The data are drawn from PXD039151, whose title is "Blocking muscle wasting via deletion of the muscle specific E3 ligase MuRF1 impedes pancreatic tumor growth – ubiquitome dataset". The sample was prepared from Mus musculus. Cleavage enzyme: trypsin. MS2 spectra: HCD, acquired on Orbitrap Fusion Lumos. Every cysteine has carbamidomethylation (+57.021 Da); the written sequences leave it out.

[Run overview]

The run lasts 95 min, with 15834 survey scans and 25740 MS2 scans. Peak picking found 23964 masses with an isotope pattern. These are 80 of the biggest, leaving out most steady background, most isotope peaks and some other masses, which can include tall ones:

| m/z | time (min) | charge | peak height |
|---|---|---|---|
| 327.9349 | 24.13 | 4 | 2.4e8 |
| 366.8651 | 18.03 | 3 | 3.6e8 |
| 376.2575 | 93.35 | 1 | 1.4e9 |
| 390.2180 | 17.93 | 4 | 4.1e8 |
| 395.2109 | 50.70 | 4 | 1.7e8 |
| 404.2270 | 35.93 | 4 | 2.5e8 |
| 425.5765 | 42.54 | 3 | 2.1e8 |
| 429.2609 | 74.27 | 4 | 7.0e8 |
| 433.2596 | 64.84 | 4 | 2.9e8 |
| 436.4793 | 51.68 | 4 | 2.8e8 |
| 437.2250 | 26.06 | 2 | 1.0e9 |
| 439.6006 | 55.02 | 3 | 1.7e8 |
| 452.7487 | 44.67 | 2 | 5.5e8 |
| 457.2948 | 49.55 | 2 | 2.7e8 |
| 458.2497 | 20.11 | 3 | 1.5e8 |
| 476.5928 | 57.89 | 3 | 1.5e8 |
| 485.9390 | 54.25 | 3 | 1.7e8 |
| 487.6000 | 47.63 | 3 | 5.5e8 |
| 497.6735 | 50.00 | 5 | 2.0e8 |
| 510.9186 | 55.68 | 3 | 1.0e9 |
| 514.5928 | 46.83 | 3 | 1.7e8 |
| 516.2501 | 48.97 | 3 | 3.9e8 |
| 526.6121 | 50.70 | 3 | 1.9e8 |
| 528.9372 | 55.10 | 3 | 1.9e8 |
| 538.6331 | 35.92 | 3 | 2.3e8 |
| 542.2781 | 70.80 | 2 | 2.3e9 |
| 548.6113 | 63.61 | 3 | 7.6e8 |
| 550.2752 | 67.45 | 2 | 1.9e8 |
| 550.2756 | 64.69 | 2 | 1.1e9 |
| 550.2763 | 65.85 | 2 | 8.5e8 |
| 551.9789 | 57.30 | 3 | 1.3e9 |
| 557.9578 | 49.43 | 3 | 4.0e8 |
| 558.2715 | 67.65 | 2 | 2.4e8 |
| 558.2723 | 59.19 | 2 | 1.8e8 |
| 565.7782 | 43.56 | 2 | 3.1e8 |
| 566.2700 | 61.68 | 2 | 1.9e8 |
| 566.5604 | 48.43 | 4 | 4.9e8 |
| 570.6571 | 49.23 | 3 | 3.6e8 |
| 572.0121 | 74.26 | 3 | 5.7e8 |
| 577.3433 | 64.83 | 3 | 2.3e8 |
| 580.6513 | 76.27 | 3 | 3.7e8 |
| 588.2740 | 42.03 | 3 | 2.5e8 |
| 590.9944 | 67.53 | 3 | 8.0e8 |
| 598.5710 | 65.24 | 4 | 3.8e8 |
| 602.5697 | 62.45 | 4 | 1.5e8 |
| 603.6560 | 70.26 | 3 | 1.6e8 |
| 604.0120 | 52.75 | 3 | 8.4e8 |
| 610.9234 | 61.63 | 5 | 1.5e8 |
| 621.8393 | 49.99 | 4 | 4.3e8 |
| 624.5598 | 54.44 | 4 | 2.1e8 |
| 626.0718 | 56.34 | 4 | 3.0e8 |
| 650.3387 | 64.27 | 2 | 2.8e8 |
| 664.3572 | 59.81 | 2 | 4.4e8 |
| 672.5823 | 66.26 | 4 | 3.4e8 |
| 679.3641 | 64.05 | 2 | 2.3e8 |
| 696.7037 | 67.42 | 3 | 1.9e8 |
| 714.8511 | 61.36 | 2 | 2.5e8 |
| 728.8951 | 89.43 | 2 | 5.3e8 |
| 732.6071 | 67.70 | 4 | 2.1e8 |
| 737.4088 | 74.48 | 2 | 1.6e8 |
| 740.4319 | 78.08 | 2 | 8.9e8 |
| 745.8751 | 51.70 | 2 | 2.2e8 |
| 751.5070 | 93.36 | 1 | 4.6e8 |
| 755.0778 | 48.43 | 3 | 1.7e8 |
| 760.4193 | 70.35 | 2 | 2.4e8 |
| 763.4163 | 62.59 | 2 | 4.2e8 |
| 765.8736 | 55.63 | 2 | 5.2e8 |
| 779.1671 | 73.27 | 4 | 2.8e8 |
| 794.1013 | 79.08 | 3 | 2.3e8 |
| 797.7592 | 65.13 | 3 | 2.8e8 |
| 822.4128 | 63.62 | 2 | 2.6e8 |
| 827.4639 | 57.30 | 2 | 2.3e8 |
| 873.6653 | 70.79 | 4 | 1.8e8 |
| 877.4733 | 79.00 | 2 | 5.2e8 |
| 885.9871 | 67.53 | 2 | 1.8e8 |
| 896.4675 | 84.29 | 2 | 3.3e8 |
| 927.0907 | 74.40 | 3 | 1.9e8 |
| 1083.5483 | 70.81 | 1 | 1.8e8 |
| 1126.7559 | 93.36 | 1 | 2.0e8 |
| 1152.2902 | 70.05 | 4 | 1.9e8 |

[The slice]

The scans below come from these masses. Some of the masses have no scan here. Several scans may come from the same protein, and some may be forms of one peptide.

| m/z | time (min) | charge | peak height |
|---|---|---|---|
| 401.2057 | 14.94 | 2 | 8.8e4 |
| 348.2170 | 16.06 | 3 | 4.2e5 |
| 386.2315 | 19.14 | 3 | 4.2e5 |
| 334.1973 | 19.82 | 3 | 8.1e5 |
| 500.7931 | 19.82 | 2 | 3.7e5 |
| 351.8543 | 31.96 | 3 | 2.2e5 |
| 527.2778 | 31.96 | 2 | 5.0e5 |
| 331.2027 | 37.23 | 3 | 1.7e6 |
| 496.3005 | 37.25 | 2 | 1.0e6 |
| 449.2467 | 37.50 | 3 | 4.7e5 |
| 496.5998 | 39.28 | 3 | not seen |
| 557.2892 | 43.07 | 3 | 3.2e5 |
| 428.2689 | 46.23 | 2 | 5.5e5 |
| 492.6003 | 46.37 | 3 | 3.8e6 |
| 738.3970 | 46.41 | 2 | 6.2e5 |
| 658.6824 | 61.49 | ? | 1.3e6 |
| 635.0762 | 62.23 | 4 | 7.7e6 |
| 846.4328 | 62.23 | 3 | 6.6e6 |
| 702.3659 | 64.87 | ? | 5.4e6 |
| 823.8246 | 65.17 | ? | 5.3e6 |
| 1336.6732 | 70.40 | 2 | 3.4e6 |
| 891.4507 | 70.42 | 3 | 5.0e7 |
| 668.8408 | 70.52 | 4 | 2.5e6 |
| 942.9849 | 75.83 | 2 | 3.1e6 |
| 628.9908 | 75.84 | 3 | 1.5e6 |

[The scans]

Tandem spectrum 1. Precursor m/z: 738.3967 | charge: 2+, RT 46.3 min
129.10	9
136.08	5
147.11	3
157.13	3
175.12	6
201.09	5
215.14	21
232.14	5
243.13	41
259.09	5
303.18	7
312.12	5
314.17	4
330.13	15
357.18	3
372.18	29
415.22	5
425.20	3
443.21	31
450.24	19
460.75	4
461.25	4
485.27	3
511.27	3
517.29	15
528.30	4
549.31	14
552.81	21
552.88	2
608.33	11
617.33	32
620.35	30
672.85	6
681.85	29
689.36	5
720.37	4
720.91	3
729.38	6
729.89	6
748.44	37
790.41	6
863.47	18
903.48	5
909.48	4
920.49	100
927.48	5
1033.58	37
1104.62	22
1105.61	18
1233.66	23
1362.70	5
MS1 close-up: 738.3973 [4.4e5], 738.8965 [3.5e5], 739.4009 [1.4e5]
Assignment: IEEALGDKAVFAGR (99%)
Labelled peaks: y1 = 175.12, int. EA = 201.09, a2 = 215.14, y2 = 232.14, b2 = 243.13, int. EE = 259.09, y3 = 303.18, int. EEA-H2O = 312.12, int. EAL = 314.17, int. EEA = 330.13, int. ALGD = 357.18, b3 = 372.18, a4 = 415.22, b4-H2O = 425.20, b4 = 443.21, y4 = 450.24, y9++ = 460.75, y9++ iso1 = 461.25, y10++ = 517.29, y5 = 549.31, y11++ = 552.81, y12-H2O++ = 608.33, y12++ = 617.33, y6 = 620.35, y13-H2O++ = 672.85, y13++ = 681.85, prec-H2O++ = 729.38, prec-NH3++ = 729.89, y7 = 748.44, y8 = 863.47, y9-NH3 = 903.48, y9 = 920.49, b9 = 927.48, y10 = 1033.58, y11 = 1104.62, y12 = 1233.66, y13 = 1362.70

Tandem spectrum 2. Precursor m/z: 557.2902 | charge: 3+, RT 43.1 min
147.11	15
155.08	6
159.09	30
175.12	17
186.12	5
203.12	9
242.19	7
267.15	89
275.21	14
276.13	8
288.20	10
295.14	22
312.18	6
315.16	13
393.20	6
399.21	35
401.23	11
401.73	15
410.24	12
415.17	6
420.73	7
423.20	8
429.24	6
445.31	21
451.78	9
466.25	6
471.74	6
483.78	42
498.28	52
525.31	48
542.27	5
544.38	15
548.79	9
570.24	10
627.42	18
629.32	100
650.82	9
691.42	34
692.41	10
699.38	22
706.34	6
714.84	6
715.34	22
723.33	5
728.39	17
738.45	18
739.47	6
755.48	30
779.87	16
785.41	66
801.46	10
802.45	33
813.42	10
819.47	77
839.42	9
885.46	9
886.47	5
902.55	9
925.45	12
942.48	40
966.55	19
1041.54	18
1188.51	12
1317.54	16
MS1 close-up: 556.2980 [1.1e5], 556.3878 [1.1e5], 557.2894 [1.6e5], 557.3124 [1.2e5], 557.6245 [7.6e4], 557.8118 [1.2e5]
Assignment: KLAQSNGWGVMVSHR (99%)
Labelled peaks: immonium W = 159.09, y1 = 175.12, b2 = 242.19, y2 = 312.18, y5++ = 315.16, y7++ = 393.20, y3 = 399.21, b9++ = 471.74, y4 = 498.28, y5 = 629.32, b7 = 699.38, y13++ = 714.84, y6 = 728.39, y7 = 785.41, b8 = 885.46, b9-NH3 = 925.45, b9 = 942.48, b10 = 1041.54

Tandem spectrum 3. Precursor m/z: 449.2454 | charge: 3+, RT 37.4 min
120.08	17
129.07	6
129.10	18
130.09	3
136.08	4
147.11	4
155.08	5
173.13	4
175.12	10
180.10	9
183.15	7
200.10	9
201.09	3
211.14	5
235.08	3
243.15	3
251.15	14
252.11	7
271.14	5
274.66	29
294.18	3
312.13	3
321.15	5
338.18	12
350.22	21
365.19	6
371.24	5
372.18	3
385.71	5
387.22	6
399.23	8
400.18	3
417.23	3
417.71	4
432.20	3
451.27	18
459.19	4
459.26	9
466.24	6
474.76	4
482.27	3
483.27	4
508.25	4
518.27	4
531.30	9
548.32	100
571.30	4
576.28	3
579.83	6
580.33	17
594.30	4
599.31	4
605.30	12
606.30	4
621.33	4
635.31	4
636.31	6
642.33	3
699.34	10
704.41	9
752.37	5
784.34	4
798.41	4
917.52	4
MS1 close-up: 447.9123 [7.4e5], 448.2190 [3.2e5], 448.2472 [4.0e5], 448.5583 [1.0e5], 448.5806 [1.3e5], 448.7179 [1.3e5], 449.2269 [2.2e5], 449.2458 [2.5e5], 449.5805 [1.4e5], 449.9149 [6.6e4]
Assignment: AGAAEK(gg)GVPLYR (99%)
Labelled peaks: b2 = 129.07, immonium Y = 136.08, y1 = 175.12, int. PL-CO = 183.15, b3 = 200.10, int. AE = 201.09, int. PL = 211.14, a4 = 243.15, b4 = 271.14, y4++ = 274.66, y2-NH3 = 321.15, y2 = 338.18, int. K(gg)GV = 399.23, b5 = 400.18, y3 = 451.27, y4-NH3 = 531.30, y4 = 548.32, b6 = 642.33, b7 = 699.34, y6 = 704.41, b8 = 798.41
Likely co-fragmented peptide: NHLTQFSSHFK/3 at m/z 449.23, with y1 = 147.11, b2 = 252.11, y2 = 294.18, b3 = 365.19, b4 = 466.24, b5 = 594.30, y5 = 605.30, y6 = 752.37

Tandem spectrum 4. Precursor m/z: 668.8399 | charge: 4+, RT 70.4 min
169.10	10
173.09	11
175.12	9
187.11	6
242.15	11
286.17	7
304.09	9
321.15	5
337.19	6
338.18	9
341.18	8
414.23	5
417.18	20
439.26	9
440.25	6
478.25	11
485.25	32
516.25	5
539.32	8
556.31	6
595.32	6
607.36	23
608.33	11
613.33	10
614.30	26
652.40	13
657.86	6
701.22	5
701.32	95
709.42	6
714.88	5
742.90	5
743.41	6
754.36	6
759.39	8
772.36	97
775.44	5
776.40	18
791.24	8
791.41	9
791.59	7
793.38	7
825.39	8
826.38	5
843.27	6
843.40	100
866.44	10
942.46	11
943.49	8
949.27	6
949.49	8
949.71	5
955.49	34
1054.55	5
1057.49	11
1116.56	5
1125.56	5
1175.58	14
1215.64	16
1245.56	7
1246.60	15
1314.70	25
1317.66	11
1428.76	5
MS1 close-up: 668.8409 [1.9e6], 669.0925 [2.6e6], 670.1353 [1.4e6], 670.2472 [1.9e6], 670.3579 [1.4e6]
Assignment: TAIQAAGYPDKVVIGMDVAASEFYR (99%)
Labelled peaks: b2 = 173.09, y1 = 175.12, int. IQ = 242.15, b3 = 286.17, int. GMD = 304.09, y2-NH3 = 321.15, y2 = 338.18, int. PDK = 341.18, b4 = 414.23, int. IGMD = 417.18, y3 = 485.25, int. PDKVV = 539.32, b6 = 556.31, b7-H2O = 595.32, b12++ = 608.33, b7 = 613.33, y4 = 614.30, int. PDKVVI = 652.40, b13++ = 657.86, y5 = 701.32, b15++ = 742.90, b15++ iso1 = 743.41, y6-H2O = 754.36, y6 = 772.36, b8 = 776.40, y7-H2O = 825.39, y7-NH3 = 826.38, y7 = 843.40, y8 = 942.46, y9 = 1057.49, b11 = 1116.56, b12 = 1215.64, y11 = 1245.56, b13 = 1314.70

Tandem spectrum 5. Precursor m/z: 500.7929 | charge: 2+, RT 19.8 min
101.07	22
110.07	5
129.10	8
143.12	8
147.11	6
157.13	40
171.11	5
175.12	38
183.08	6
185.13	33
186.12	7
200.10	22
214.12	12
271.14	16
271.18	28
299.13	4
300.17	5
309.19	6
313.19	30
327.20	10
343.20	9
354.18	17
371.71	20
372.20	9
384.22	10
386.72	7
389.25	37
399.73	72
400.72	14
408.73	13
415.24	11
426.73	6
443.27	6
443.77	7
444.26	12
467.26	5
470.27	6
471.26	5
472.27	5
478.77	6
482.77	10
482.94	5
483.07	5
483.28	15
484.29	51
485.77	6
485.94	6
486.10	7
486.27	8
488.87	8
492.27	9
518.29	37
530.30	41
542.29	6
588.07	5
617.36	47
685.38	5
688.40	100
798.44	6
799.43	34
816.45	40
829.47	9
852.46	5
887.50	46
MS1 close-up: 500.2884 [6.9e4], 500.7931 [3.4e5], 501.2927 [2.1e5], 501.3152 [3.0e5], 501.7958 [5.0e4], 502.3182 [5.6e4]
Assignment: IAQAVEK(gg)K (98%)
Labelled peaks: immonium Q = 101.07, y1-H2O = 129.10, int. AV-CO = 143.12, y1 = 147.11, a2 = 157.13, int. AV = 171.11, b2 = 185.13, int. AQ = 200.10, int. AQA = 271.14, y4++ = 309.19, b3 = 313.19, b4 = 384.22, y2 = 389.25, y6-H2O++ = 399.73, y6++ = 408.73, int. VEK(gg) = 471.26, prec-NH3++ = 492.27, y3 = 518.29, int. AVEK(gg) = 542.29, y4 = 617.36, y5 = 688.40, y6-H2O = 798.44, y6-NH3 = 799.43, y6 = 816.45, y7 = 887.50

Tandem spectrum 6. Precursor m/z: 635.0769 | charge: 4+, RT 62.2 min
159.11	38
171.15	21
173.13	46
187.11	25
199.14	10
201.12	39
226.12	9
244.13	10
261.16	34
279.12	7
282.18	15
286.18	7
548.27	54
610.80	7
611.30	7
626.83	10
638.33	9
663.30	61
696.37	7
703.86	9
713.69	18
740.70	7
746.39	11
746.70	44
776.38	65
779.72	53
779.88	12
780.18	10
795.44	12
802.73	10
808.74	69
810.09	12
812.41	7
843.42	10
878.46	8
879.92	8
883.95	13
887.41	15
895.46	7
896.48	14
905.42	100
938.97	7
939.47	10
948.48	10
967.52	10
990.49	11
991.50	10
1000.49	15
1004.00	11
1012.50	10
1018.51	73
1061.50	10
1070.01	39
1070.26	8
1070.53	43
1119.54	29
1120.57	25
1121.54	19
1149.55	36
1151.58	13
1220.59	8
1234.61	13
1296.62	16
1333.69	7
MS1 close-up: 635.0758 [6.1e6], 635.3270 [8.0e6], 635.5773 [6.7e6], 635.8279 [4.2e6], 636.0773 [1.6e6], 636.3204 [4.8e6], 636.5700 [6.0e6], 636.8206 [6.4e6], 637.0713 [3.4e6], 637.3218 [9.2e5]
Assignment: LSVVDQEKVDKFMIELDGTENK (99%)
Labelled peaks: int. SV-CO = 159.11, int. VV-CO = 171.15, a2 = 173.13, int. SV = 187.11, int. VV = 199.14, b2 = 201.12, y2-NH3 = 244.13, y2 = 261.16, int. FM = 279.12, b3-H2O = 282.18, int. SVV = 286.18, y5 = 548.27, y6 = 663.30, y12-H2O++ = 703.86, y18+++ = 713.69, y19+++ = 746.70, y7 = 776.38, y20+++ = 779.72, y21+++ = 808.74, y15++ = 883.95, y8-H2O = 887.41, y8 = 905.42, y16-H2O++ = 939.47, y16++ = 948.48, y9-H2O = 1000.49, y17-NH3++ = 1004.00, y17++ = 1012.50, y9 = 1018.51, y18-NH3++ = 1061.50, y18++ = 1070.01, y19++ = 1119.54, y10 = 1149.55, y11 = 1296.62

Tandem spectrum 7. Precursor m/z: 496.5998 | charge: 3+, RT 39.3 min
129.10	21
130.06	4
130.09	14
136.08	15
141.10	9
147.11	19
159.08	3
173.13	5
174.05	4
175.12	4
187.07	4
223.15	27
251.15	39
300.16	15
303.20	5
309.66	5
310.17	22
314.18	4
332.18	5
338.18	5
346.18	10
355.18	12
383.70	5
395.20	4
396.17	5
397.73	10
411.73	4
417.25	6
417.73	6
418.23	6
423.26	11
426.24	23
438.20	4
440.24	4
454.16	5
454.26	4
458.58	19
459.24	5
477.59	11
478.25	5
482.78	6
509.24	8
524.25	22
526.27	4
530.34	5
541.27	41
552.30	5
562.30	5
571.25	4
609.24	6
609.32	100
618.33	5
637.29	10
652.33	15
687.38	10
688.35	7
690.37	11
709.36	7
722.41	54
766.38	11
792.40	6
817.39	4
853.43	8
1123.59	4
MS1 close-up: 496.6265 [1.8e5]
Assignment: HISGEK(gg)LGELYK (99%)
Labelled peaks: y1-H2O = 129.10, y1-NH3 = 130.09, immonium Y = 136.08, y1 = 147.11, int. GE-CO = 159.08, int. GE = 187.07, a2 = 223.15, b2 = 251.15, int. LGE = 300.16, y2 = 310.17, b3 = 338.18, b6++ = 383.70, y3 = 423.26, b7++ = 440.24, y7++ = 482.78, b5 = 524.25, y4 = 552.30, y5 = 609.32, y6 = 722.41, b6 = 766.38

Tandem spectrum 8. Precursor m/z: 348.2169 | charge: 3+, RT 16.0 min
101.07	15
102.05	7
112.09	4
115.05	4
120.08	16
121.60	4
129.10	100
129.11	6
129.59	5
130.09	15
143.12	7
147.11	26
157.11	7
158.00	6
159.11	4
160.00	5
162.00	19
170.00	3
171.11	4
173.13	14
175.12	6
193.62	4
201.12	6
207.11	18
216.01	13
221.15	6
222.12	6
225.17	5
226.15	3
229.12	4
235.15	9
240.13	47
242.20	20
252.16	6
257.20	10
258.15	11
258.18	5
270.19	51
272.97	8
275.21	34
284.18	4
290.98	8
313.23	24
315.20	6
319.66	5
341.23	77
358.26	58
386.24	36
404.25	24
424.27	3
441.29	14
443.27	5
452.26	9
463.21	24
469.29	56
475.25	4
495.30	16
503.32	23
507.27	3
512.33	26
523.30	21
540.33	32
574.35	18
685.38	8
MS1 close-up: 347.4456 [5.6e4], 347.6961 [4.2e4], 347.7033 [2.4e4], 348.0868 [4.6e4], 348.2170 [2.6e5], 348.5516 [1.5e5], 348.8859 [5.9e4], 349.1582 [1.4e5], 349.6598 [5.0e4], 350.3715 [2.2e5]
Assignment: RIAQAVEKK (99%)
Labelled peaks: immonium Q = 101.07, immonium E = 102.05, immonium R-NH3 = 112.09, y1-H2O = 129.10, a1 = 129.11, y2-NH3++ = 129.59, y1-NH3 = 130.09, int. AV-CO = 143.12, y1 = 147.11, int. AV = 171.11, y3-H2O++ = 193.62, int. VE-CO = 201.12, int. VE = 229.12, b4++ = 235.15, int. EK-H2O = 240.13, a2 = 242.20, y4++ = 252.16, y2-H2O = 257.20, int. EK = 258.15, y2-NH3 = 258.18, b2 = 270.19, y2 = 275.21, a3 = 313.23, b3 = 341.23, y3-H2O = 386.24, y3 = 404.25, a4 = 441.29, b4-NH3 = 452.26, b4 = 469.29, y4 = 503.32, a5 = 512.33, b5-NH3 = 523.30, b5 = 540.33, y5 = 574.35, y6-NH3 = 685.38

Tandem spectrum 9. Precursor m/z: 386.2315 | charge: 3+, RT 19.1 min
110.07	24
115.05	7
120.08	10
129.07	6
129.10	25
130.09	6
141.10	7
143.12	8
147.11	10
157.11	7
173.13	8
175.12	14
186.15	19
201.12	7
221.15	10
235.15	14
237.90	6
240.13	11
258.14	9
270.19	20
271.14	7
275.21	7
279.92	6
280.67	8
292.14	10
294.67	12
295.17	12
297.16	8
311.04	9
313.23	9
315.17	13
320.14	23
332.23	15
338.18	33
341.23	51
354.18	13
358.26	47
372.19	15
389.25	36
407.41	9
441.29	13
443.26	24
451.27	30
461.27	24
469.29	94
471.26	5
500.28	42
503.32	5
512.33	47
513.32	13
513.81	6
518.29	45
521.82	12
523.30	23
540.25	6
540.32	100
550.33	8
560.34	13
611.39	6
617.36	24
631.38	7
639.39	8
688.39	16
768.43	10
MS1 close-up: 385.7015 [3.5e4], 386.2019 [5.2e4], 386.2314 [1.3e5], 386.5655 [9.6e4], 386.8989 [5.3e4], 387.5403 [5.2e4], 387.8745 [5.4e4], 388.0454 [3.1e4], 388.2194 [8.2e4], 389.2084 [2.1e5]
Against scan 8, this peptide measures about 114.04 Da heavier. The peaks in common include scan 8's b2, b3, b4, b4++, b5 and y1. Shifted by that mass: scan 8's y2 to 389.25, y3 to 518.29, y4 to 617.36, y5 to 688.39.
Assignment: RIAQAVEK(gg)K (99%)
Labelled peaks: y1-H2O = 129.10, y1-NH3 = 130.09, y1 = 147.11, b4++ = 235.15, b2 = 270.19, int. AQA = 271.14, a3 = 313.23, b3 = 341.23, int. EK(gg)-H2O = 354.18, int. EK(gg) = 372.19, y2 = 389.25, a4 = 441.29, b4 = 469.29, y3-H2O = 500.28, a5 = 512.33, y3 = 518.29, b5-NH3 = 523.30, b5 = 540.32, a6 = 611.39, y4 = 617.36, b6 = 639.39, y5 = 688.39, b7 = 768.43

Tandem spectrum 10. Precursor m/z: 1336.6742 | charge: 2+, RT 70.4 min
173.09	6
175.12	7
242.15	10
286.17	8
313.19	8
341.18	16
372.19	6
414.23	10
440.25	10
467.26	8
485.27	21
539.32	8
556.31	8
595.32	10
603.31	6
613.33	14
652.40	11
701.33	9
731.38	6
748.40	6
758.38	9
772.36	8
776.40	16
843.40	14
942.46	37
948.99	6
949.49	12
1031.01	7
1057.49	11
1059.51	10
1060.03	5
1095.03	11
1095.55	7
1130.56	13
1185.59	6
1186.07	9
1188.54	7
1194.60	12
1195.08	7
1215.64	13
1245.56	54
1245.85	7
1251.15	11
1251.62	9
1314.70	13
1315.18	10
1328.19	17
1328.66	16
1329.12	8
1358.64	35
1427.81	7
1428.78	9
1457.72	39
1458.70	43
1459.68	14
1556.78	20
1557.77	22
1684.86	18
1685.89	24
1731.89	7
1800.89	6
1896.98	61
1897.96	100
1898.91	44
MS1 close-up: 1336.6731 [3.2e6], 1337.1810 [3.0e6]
The same neutral mass as scan 4, at another charge and at about the same time. Recurring here: scan 4's b13, y1, y5, y6, y7, y8, y9 and y11.
Assignment: TAIQAAGYPDKVVIGMDVAASEFYR (99%)
Labelled peaks: b2 = 173.09, y1 = 175.12, int. IQ = 242.15, b3 = 286.17, int. AIQ = 313.19, int. PDK = 341.18, b4 = 414.23, int. PDKV = 440.25, b5-H2O = 467.26, b5 = 485.27, int. PDKVV = 539.32, b6 = 556.31, b7-H2O = 595.32, b7 = 613.33, int. PDKVVI = 652.40, y5 = 701.33, a8 = 748.40, b8-H2O = 758.38, y6 = 772.36, b8 = 776.40, y7 = 843.40, y8 = 942.46, y17++ = 948.99, y17++ iso1 = 949.49, y9 = 1057.49, y22-NH3++ = 1185.59, y10 = 1188.54, b12 = 1215.64, y11 = 1245.56, b13 = 1314.70, prec-NH3++ = 1328.19, y12 = 1358.64, b14 = 1427.81, y13 = 1457.72, y14 = 1556.78, y14 iso1 = 1557.77, y15 = 1684.86, y17 = 1896.98

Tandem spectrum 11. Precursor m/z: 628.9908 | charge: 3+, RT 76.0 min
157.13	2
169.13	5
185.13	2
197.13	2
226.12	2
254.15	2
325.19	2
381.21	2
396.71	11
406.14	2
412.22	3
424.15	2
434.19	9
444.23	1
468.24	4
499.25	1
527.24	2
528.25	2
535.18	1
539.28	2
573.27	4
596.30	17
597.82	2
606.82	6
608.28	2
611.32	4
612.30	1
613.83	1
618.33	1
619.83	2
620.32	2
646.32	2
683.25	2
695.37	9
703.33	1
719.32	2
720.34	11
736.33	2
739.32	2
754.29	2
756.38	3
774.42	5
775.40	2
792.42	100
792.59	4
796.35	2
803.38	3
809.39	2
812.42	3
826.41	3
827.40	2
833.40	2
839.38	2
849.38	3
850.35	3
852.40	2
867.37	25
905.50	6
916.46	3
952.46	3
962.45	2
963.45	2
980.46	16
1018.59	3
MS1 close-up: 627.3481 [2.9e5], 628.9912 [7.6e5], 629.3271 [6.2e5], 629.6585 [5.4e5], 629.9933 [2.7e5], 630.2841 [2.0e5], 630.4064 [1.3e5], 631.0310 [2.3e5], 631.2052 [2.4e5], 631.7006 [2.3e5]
Assignment: LAMQEFM(ox)ILPVGASSFK (98%)
Labelled peaks: a2 = 157.13, int. PV-CO = 169.13, b2 = 185.13, int. PV = 197.13, int. PVG = 254.15, int. PVGA = 325.19, y3 = 381.21, y8++ = 396.71, int. EFM(ox)-H2O = 406.14, int. PVGAS = 412.22, int. EFM(ox) = 424.15, b4 = 444.23, y4 = 468.24, int. PVGASS = 499.25, y5 = 539.28, b5 = 573.27, y6 = 596.30, y7 = 695.37, b6 = 720.34, y8-H2O = 774.42, y8 = 792.42, a7 = 839.38, b7 = 867.37, y9 = 905.50, a8 = 952.46, b8 = 980.46, y10 = 1018.59

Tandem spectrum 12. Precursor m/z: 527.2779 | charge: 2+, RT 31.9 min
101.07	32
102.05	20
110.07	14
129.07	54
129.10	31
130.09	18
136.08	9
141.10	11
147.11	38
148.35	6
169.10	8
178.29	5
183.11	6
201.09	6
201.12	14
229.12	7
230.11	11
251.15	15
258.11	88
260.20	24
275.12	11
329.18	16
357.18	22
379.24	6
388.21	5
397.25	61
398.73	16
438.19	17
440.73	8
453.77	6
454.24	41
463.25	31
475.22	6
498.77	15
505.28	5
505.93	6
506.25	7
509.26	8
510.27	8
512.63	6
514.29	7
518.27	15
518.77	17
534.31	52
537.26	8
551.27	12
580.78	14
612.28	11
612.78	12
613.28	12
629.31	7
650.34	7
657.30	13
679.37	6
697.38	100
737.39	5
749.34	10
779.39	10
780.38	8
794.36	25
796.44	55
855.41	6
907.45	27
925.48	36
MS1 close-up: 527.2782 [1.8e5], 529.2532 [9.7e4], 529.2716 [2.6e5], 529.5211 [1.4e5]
Assignment: GAEVYHHLK (99%)
Labelled peaks: a2 = 101.07, immonium E = 102.05, immonium H = 110.07, b2 = 129.07, y1-H2O = 129.10, y1-NH3 = 130.09, immonium Y = 136.08, y1 = 147.11, int. AE = 201.09, int. EV-CO = 201.12, int. EV = 229.12, a3 = 230.11, int. HL = 251.15, b3 = 258.11, y2 = 260.20, int. HH = 275.12, a4 = 329.18, b4 = 357.18, y3-H2O = 379.24, int. HHL = 388.21, y3 = 397.25, y6++ = 398.73, int. YHH = 438.19, y7-H2O++ = 454.24, y7++ = 463.25, y8++ = 498.77, prec-H2O++ = 518.27, prec-H2O++ iso1 = 518.77, y4 = 534.31, int. VYHH = 537.26, int. YHHL = 551.27, a6 = 629.31, b6 = 657.30, y5 = 697.38, b7 = 794.36, y6 = 796.44, b8 = 907.45

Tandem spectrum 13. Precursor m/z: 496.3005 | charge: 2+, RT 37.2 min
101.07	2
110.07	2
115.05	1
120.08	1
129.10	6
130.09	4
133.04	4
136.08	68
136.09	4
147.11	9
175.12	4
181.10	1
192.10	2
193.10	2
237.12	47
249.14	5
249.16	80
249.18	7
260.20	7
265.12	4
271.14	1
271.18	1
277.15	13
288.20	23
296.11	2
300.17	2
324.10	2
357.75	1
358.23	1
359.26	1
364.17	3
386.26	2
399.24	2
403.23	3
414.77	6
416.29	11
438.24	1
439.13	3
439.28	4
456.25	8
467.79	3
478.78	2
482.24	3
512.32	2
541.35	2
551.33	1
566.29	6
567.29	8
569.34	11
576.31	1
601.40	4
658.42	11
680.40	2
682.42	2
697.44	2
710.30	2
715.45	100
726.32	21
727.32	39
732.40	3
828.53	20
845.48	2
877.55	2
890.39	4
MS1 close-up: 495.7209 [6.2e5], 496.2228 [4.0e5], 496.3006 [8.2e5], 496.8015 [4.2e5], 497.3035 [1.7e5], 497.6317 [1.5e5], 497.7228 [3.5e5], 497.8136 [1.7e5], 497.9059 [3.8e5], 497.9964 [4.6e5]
Assignment: YLGK(gg)GVLK (99%)
Labelled peaks: y1-H2O = 129.10, y1-NH3 = 130.09, immonium Y = 136.08, y1 = 147.11, a2 = 249.16, y2 = 260.20, b2 = 277.15, int. GK(gg) = 300.17, y6++ = 358.23, y3 = 359.26, int. K(gg)GV = 399.24, y7++ = 414.77, y4 = 416.29, int. GK(gg)GV = 456.25, int. K(gg)GVL = 512.32, b4 = 576.31, y5 = 658.42, y6 = 715.45, b6 = 732.40, y7 = 828.53, b7 = 845.48

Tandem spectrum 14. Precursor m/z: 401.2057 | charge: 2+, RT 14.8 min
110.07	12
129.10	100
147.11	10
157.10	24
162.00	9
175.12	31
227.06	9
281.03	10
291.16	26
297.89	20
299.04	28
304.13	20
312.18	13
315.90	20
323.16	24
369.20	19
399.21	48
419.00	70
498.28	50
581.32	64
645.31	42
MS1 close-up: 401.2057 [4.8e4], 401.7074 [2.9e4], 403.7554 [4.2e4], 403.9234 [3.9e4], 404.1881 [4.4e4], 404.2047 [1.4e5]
Relative to scan 2, this peptide measures about 868.45 Da lighter. The peaks in common include scan 2's y1, y2, y3 and y4.
Assignment: GVM(ox)VSHR (99%)
Labelled peaks: immonium H = 110.07, a2 = 129.10, b2 = 157.10, y1 = 175.12, y5-CH4SO++ = 291.16, b3 = 304.13, y2 = 312.18, y5++ = 323.16, prec-CH4SO++ = 369.20, y3 = 399.21, y4 = 498.28, y5-CH4SO = 581.32, y5 = 645.31

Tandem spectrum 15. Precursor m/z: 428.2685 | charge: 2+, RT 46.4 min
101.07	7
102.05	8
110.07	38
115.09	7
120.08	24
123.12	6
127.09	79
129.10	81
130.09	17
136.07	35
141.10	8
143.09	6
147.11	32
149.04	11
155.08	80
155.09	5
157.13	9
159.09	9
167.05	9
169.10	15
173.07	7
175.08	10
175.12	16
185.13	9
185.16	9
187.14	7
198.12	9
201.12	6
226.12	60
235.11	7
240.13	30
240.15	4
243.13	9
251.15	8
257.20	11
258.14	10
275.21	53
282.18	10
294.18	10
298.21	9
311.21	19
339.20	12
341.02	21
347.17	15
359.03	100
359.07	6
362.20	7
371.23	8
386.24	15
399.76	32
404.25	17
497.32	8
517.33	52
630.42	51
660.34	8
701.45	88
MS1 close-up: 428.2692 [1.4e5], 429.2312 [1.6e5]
Assignment: GPALLEKK (99%)
Labelled peaks: immonium E = 102.05, a2 = 127.09, y1-H2O = 129.10, y1-NH3 = 130.09, int. PA-CO = 141.10, y1 = 147.11, b2 = 155.08, int. AL-CO = 157.13, int. PA = 169.10, int. AL = 185.13, a3 = 198.12, b3 = 226.12, int. EK-H2O = 240.13, int. LE = 243.13, y2-H2O = 257.20, int. EK = 258.14, y2 = 275.21, int. PAL = 282.18, int. ALL = 298.21, a4 = 311.21, b4 = 339.20, y3-H2O = 386.24, y7++ = 399.76, y3 = 404.25, y4 = 517.33, y5 = 630.42, y6 = 701.45

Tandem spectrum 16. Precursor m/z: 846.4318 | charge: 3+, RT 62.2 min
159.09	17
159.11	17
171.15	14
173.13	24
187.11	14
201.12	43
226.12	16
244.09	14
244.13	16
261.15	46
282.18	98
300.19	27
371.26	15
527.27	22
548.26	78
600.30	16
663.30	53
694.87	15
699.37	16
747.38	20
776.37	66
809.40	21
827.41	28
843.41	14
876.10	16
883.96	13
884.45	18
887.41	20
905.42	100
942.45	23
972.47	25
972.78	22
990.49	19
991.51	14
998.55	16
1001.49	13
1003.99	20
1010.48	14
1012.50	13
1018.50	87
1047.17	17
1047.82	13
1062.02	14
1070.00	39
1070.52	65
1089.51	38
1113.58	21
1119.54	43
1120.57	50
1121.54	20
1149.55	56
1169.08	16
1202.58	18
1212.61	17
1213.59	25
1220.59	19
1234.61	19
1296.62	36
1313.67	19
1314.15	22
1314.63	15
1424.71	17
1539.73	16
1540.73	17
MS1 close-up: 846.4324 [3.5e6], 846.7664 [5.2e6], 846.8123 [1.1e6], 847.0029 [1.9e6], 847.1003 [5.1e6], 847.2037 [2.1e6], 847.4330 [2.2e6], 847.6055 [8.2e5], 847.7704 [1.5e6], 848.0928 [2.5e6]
Same neutral mass as scan 6, at another charge and at about the same time. The peaks in common include that scan's y8, y9, y10, y11, y15++, y17++, y18++ and y19++.
Assignment: LSVVDQEKVDKFMIELDGTENK (99%)
Labelled peaks: int. SV-CO = 159.11, a2 = 173.13, int. SV = 187.11, b2 = 201.12, int. DQ = 244.09, y2-NH3 = 244.13, y2 = 261.15, b3-H2O = 282.18, b3 = 300.19, y5 = 548.26, y6 = 663.30, b12++ = 694.87, y7 = 776.37, y15++ = 883.96, y15++ iso1 = 884.45, y8-H2O = 887.41, y8 = 905.42, b9 = 998.55, y17-NH3++ = 1003.99, y17++ = 1012.50, y9 = 1018.50, y18++ = 1070.00, b10 = 1113.58, y19++ = 1119.54, y10 = 1149.55, y20++ = 1169.08, y11 = 1296.62, y12 = 1424.71, y13 = 1539.73, y13 iso1 = 1540.73

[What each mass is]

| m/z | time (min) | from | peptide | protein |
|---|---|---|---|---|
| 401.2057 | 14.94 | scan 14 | GVM(ox)VSHR | Eno3 (or a close relative) |
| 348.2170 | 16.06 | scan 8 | RIAQAVEKK | Eno3 |
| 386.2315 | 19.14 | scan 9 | RIAQAVEK(gg)K | Eno3 |
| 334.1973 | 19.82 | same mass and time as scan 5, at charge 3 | IAQAVEK(gg)K | Eno3 |
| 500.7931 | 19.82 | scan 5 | IAQAVEK(gg)K | Eno3 |
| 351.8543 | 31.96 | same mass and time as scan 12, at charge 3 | GAEVYHHLK | Eno3 |
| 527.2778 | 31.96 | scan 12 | GAEVYHHLK | Eno3 |
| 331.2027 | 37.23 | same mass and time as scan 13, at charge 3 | YLGK(gg)GVLK | Eno3 (or a close relative) |
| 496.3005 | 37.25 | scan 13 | YLGK(gg)GVLK | Eno3 (or a close relative) |
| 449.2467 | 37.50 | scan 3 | AGAAEK(gg)GVPLYR | Eno3 |
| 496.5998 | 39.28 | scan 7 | HISGEK(gg)LGELYK | Eno3 |
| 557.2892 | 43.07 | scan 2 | KLAQSNGWGVMVSHR | Eno3 (or a close relative) |
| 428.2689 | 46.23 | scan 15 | GPALLEKK | Eno3 |
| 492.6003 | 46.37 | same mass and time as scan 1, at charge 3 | IEEALGDKAVFAGR | Eno3 |
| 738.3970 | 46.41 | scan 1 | IEEALGDKAVFAGR | Eno3 |
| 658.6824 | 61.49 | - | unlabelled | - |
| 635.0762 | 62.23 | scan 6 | LSVVDQEKVDKFMIELDGTENK | Eno3 |
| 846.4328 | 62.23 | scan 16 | LSVVDQEKVDKFMIELDGTENK | Eno3 |
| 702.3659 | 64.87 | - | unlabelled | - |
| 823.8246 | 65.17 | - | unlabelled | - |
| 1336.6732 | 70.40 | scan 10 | TAIQAAGYPDKVVIGMDVAASEFYR | Eno3 |
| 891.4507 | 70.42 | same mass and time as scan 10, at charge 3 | TAIQAAGYPDKVVIGMDVAASEFYR | Eno3 |
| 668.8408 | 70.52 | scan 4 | TAIQAAGYPDKVVIGMDVAASEFYR | Eno3 |
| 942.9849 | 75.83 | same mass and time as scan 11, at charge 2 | LAMQEFM(ox)ILPVGASSFK | Eno3 |
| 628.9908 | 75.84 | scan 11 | LAMQEFM(ox)ILPVGASSFK | Eno3 |

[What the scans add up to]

- Scans 1, 2, 3, 4, 5, 6, 7, 8, 9, 10, 11, 12, 13, 14, 15 and 16: 13 peptides of Beta-enolase (Eno3, P21550). These scans cover residues 57-64, 74-103, 121-132, 163-179, 185-193, 229-253, 270-281, 327-335, 358-372 and 413-426 of its 434 residues. 3 of the peptides could also come from a close relative.